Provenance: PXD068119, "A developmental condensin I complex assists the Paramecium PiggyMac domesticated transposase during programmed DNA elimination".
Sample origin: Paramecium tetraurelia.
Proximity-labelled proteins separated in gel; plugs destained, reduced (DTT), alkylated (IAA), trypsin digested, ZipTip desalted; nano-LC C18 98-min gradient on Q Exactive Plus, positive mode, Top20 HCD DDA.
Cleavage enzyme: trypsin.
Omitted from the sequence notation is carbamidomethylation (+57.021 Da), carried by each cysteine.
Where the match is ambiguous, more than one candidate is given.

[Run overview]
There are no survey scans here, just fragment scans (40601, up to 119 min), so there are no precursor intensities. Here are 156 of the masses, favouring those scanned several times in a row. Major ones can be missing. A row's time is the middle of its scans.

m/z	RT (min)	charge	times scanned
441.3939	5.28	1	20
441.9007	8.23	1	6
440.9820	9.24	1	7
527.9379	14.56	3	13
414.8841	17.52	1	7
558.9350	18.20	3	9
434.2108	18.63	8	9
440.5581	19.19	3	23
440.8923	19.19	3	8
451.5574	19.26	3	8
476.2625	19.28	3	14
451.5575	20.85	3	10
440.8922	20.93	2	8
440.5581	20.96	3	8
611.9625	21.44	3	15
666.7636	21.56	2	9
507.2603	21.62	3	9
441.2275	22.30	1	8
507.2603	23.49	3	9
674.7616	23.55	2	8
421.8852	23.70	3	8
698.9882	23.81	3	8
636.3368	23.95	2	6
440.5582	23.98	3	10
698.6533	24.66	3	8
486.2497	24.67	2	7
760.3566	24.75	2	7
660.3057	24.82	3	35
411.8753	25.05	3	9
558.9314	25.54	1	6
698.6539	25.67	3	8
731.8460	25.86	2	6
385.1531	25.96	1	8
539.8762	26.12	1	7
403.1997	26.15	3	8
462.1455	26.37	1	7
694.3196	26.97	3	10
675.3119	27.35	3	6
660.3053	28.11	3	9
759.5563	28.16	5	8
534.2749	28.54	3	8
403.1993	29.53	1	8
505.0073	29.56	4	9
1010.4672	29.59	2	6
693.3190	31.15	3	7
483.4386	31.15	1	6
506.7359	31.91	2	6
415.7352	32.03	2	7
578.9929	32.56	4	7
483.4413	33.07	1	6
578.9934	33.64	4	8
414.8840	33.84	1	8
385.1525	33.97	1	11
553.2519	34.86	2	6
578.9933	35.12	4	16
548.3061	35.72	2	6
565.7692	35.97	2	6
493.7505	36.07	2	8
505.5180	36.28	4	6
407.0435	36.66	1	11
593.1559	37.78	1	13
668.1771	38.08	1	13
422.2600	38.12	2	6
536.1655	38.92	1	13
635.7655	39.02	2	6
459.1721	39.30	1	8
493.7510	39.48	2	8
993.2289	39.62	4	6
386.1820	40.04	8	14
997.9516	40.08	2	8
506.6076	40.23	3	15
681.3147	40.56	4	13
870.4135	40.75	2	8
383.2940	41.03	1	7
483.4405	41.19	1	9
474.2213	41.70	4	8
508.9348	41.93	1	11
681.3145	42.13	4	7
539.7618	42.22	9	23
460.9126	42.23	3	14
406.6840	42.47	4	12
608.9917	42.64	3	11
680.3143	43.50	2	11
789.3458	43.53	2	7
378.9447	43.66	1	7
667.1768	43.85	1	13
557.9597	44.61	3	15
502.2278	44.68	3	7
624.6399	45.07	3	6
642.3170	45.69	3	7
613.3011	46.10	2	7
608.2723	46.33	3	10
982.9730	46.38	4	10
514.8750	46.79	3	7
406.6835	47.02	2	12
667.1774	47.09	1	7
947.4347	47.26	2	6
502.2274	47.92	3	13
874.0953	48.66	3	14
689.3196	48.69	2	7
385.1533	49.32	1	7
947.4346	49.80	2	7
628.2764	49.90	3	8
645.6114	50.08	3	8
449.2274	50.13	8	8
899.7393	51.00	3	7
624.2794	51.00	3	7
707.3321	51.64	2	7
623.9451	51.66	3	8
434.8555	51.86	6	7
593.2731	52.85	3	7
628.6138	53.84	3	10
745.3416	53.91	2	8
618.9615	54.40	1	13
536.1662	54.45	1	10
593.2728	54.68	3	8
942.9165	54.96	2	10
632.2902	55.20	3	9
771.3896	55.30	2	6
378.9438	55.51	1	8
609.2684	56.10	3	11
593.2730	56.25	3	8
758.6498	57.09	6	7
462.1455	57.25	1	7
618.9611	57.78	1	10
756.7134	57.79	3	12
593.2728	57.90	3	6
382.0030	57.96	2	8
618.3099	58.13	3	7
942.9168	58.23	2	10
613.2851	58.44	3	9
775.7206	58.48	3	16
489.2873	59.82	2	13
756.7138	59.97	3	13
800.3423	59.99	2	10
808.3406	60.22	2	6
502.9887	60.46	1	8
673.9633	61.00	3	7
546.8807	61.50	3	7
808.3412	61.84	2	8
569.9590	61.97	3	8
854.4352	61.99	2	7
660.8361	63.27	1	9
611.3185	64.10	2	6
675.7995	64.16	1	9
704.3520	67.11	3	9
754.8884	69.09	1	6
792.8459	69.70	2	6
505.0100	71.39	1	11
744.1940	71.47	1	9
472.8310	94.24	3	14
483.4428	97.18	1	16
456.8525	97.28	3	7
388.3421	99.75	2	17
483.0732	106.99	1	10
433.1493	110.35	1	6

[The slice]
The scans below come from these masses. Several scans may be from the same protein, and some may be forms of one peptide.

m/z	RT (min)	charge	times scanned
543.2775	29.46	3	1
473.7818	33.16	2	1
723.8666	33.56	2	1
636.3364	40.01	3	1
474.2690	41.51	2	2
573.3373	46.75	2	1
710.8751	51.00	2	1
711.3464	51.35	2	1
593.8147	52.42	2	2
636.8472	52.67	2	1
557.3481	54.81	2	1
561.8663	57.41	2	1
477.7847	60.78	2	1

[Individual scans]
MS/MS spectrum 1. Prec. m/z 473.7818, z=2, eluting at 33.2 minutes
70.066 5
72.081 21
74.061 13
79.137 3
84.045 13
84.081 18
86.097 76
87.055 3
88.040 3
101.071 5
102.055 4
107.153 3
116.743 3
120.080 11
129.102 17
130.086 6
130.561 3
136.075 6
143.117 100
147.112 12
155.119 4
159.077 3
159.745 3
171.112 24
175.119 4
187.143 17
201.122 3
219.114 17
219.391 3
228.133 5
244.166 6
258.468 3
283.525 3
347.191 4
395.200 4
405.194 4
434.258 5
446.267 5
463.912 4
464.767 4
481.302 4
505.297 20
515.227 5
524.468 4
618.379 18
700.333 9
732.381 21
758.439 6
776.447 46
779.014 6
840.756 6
Peptide call: GLGTIASTVK (fairly high, 95%)
Ion assignments:
immonium V: 72.081
immonium T: 74.061
immonium K-NH3: 84.081
immonium L/I: 86.097
y1-H2O+: 129.102
y1-NH3+: 130.086
a2+: 143.117
y1+: 147.112
GT internal: 159.077
b2+: 171.112
TV internal: 201.122
b3+: 228.133
y4+: 434.258
y5+: 505.297
y6+: 618.379
y8-H2O+: 758.439
y8+: 776.447

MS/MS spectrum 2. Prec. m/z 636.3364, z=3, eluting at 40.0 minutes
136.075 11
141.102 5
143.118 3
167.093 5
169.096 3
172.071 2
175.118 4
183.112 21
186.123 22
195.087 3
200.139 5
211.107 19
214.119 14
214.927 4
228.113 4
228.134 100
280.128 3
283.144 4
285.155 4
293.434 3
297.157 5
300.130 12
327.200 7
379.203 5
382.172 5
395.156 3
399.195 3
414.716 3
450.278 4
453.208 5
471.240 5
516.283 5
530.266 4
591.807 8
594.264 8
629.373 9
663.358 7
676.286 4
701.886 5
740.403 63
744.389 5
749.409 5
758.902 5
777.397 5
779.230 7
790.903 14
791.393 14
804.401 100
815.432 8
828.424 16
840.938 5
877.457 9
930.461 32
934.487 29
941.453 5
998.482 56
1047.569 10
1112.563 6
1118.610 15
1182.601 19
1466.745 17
Peptide call: INVNGGAVALGHPIGM[Oxidation]SGAR (fairly high, 90%)
Ion assignments:
GH-CO internal: 167.093
NG internal: 172.071
y1+: 175.118
NV-CO internal: 186.123
GH internal: 195.087
a2+: 200.139
b2-NH3+: 211.107
NV internal: 214.119
b2+: 228.134
GGAV internal: 285.155
NGGA internal: 300.130
b3+: 327.200
y9++: 471.240
y6-CH4SO+: 530.266
y12++: 591.807
y6+: 594.264
y8-CH4SO+: 740.403
y17-CH4SO++: 758.902
y17++: 790.903
y8+: 804.401
y9-CH4SO+: 877.457
y10-CH4SO+: 934.487
y9+: 941.453
y10+: 998.482
y11-CH4SO+: 1047.569
y12-CH4SO+: 1118.610
y12+: 1182.601
y16+: 1466.745

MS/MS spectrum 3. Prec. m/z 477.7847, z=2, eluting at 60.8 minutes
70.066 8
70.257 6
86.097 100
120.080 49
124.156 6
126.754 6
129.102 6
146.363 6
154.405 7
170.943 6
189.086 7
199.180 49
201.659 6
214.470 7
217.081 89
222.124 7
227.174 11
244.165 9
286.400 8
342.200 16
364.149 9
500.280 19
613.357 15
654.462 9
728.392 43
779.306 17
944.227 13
Peptide call: LLDLPLDR (fairly high, 90%)
Ion assignments:
immonium P: 70.066
immonium L/I: 86.097
a2+: 199.180
b2+: 227.174
b3+: 342.200
y4+: 500.280
y5+: 613.357
y6+: 728.392

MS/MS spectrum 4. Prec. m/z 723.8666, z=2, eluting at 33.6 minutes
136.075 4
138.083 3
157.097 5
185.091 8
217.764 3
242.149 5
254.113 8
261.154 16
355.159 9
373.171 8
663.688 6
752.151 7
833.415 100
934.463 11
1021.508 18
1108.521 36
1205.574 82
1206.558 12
Peptide call: AGLPSSTPCTTINK (fairly high, 90%)
Ion assignments:
PS-CO internal: 157.097
PS internal: 185.091
b3+: 242.149
y2+: 261.154
PSST internal: 373.171
y7+: 833.415
y8+: 934.463
y10+: 1108.521
y11+: 1205.574

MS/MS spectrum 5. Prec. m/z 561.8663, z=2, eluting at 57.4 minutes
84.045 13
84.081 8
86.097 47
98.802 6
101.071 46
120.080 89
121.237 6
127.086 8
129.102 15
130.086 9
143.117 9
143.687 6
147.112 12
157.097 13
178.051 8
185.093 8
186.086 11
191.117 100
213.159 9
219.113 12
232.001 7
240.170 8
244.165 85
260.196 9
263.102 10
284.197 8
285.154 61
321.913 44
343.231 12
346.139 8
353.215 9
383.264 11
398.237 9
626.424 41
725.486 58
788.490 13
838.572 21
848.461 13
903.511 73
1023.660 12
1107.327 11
Peptide call: VGQLVAVIVPK (high, 99%)
Ion assignments:
immonium Q-NH3: 84.045
immonium K-NH3: 84.081
immonium L/I: 86.097
immonium Q: 101.071
a2+: 129.102
y1-NH3+: 130.086
y1+: 147.112
b2+: 157.097
GQ internal: 186.086
LV internal: 213.159
y2+: 244.165
LVA internal: 284.197
b3+: 285.154
y3+: 343.231
LVAV internal: 383.264
b4+: 398.237
y6+: 626.424
y7+: 725.486
y8+: 838.572
y10+: 1023.660

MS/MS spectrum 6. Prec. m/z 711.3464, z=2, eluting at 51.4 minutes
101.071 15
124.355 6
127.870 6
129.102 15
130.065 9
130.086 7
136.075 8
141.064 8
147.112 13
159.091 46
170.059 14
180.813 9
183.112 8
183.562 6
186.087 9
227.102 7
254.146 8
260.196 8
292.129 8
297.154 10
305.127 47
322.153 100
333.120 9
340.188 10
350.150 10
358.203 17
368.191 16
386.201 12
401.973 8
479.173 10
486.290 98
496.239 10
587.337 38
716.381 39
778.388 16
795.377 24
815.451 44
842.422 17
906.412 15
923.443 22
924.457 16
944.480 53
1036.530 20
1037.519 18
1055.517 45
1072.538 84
Peptide call: WYQEVETPELK (fairly high, 90%)
Ion assignments:
immonium Q: 101.071
y1-H2O+: 129.102
y1-NH3+: 130.086
immonium Y: 136.075
y1+: 147.112
immonium W: 159.091
PE internal: 227.102
y2+: 260.196
YQ internal: 292.129
a2+: 322.153
PEL internal: 340.188
b2+: 350.150
y4+: 486.290
y5+: 587.337
y6+: 716.381
y7+: 815.451
y8+: 944.480
y9-NH3+: 1055.517
y9+: 1072.538

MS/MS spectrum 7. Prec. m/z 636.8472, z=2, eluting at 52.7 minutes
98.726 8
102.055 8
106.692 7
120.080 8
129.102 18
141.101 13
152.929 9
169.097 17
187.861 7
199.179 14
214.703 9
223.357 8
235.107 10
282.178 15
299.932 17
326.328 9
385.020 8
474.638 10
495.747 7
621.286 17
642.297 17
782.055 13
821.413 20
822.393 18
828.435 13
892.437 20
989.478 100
Peptide call: LGLPALSPTM[Oxidation]EK (fairly high, 90%)
Ion assignments:
immonium E: 102.055
y1-H2O+: 129.102
y5+: 621.286
y7+: 821.413
y8+: 892.437
y9+: 989.478

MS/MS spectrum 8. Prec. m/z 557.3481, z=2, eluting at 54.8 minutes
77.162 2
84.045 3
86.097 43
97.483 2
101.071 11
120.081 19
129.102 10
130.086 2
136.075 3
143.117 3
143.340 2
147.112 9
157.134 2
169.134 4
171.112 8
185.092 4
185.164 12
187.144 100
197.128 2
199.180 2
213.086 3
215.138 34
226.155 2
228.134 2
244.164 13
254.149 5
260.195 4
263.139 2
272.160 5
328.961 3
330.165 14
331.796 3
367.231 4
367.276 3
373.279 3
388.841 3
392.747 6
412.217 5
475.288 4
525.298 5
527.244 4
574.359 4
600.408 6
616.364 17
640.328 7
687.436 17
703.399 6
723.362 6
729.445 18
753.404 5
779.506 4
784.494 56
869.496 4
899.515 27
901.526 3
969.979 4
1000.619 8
Peptide call: LGTILAISTPK (high, 99%)
Ion assignments:
immonium L/I: 86.097
y1-H2O+: 129.102
y1-NH3+: 130.086
a2+: 143.117
y1+: 147.112
b2+: 171.112
y2-H2O+: 226.155
y2+: 244.164
b3-H2O+: 254.149
b3+: 272.160
b4-H2O+: 367.231
y6+: 616.364
y7+: 729.445

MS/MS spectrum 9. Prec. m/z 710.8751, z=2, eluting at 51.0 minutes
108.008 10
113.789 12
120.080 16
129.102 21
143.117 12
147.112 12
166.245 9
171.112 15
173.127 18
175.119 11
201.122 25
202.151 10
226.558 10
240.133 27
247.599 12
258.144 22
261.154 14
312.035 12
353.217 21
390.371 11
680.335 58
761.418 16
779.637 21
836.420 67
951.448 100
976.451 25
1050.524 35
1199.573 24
Peptide call: VASLVDGVGSFQNK (high, 99%)
Ion assignments:
immonium F: 120.080
y1-H2O+: 129.102
a2+: 143.117
y1+: 147.112
b2+: 171.112
SL-CO internal: 173.127
SL internal: 201.122
b3-H2O+: 240.133
b3+: 258.144
y2+: 261.154
b4-H2O+: 353.217
y6+: 680.335
y8+: 836.420
y9+: 951.448
y10+: 1050.524

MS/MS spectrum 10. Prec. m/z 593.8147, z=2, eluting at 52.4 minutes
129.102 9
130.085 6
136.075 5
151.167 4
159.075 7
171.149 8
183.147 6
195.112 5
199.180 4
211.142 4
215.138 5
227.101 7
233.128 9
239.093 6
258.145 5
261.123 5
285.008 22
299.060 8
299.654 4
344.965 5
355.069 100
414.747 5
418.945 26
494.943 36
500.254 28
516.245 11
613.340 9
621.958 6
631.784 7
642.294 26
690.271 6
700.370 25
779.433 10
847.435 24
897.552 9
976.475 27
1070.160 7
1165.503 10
Peptide call: LPEFSIPNNR (high, 99%)
Ion assignments:
a2+: 183.147
b2+: 211.142
y4+: 500.254
y5+: 613.340
y6+: 700.370
y7+: 847.435
y8+: 976.475

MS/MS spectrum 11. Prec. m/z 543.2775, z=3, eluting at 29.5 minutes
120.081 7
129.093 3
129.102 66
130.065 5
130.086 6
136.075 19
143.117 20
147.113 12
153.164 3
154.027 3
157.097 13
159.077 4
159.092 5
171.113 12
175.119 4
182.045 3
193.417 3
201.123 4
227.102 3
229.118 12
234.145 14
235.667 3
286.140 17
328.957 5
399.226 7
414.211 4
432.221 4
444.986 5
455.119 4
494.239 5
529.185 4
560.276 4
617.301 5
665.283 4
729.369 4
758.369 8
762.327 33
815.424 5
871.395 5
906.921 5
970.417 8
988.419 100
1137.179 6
Peptide call: LGVEIKPEPSNDDSK (high, 99%)
Ion assignments:
y1-H2O+: 129.102
y1-NH3+: 130.086
a2+: 143.117
y1+: 147.113
GV internal: 157.097
b2+: 171.113
VE-CO internal: 201.123
PE internal: 227.102
VE internal: 229.118
y2+: 234.145
GVE internal: 286.140
b4+: 399.226
PSNDD internal: 529.185
y7+: 762.327
y9-H2O+: 970.417
y9+: 988.419

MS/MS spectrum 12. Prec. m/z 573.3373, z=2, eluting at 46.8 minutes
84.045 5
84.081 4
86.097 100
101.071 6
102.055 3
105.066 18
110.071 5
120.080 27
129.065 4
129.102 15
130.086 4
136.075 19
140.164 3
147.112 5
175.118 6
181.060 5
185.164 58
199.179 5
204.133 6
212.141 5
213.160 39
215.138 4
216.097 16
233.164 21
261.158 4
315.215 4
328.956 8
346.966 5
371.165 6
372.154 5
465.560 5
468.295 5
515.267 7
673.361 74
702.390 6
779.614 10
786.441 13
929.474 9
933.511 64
Peptide call: IVFIGNQAVGK (high, 99%)
Ion assignments:
immonium Q-NH3: 84.045
immonium K-NH3: 84.081
immonium L/I: 86.097
immonium Q: 101.071
immonium F: 120.080
y1-H2O+: 129.102
y1-NH3+: 130.086
y1+: 147.112
a2+: 185.164
y2+: 204.133
b2+: 213.160
FI-CO internal: 233.164
FI internal: 261.158
GNQA internal: 371.165
y7+: 673.361
y8+: 786.441
y9+: 933.511

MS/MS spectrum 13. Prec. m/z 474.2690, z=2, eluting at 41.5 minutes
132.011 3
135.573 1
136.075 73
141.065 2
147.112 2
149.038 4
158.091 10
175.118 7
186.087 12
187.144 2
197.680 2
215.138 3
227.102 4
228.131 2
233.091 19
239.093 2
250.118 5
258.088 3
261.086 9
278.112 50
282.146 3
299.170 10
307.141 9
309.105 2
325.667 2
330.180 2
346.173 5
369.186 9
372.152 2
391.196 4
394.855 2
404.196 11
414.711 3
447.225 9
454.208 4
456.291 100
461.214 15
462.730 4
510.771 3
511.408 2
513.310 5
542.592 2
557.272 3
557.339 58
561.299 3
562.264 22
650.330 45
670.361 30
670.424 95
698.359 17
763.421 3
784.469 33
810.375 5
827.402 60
Peptide call: YNLTPLAR (high, 99%)
Ion assignments:
immonium Y: 136.075
y1-NH3+: 158.091
y1+: 175.118
LT-CO internal: 187.144
LT internal: 215.138
NL internal: 228.131
a2+: 250.118
b2-NH3+: 261.086
b2+: 278.112
b3+: 391.196
y4+: 456.291
y5+: 557.339
y6+: 670.424
y7+: 784.469

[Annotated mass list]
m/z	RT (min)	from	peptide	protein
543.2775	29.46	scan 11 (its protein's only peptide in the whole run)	LGVEIKPEPSNDDSK	a variant or close relative of Thioredoxin domain-containing protein (A0C9M3) (rests on one peptide)
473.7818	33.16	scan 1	GLGTIASTVK	Dihydrolipoamide acetyltransferase component of pyruvate dehydrogenase complex (A0CWR1)
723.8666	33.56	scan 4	AGLPSSTPCTTINK	acetyl-CoA C-acetyltransferase (A0EEK7)
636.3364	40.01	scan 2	INVNGGAVALGHPIGM[Oxidation]SGAR	acetyl-CoA C-acetyltransferase (A0EEK7)
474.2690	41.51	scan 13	YNLTPLAR	acetyl-CoA C-acetyltransferase (A0EEK7)
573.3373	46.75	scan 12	IVFIGNQAVGK	Uncharacterized protein (A0BFS5)
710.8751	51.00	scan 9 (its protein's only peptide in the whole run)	VASLVDGVGSFQNK	Uncharacterized protein (A0C0Y1) (rests on one peptide)
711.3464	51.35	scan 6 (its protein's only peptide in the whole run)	WYQEVETPELK	Uncharacterized protein (A0C154) (rests on one peptide)
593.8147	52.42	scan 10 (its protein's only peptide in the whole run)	LPEFSIPNNR	Splicing factor Cactin (A0CV63) (rests on one peptide)
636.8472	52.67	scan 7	LGLPALSPTM[Oxidation]EK	Dihydrolipoamide acetyltransferase component of pyruvate dehydrogenase complex (A0CWR1)
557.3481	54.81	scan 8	LGTILAISTPK	Dihydrolipoamide acetyltransferase component of pyruvate dehydrogenase complex (A0CWR1)
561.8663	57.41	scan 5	VGQLVAVIVPK	Dihydrolipoamide acetyltransferase component of pyruvate dehydrogenase complex (A0CWR1)
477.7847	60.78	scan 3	LLDLPLDR	acetyl-CoA C-acetyltransferase (A0EEK7)

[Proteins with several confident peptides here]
- Scans 1, 5, 7 and 8: 4 peptides of Dihydrolipoamide acetyltransferase component of pyruvate dehydrogenase complex (GSPATT00001431001, A0CWR1). These scans cover residues 115-125, 177-188, 242-252 and 515-524 of its 628 residues.
- Scans 2, 3, 4 and 13: 4 peptides of acetyl-CoA C-acetyltransferase (GSPATT00026070001, A0EEK7). These scans cover residues 73-86, 262-269 and 324-351 of its 388 residues.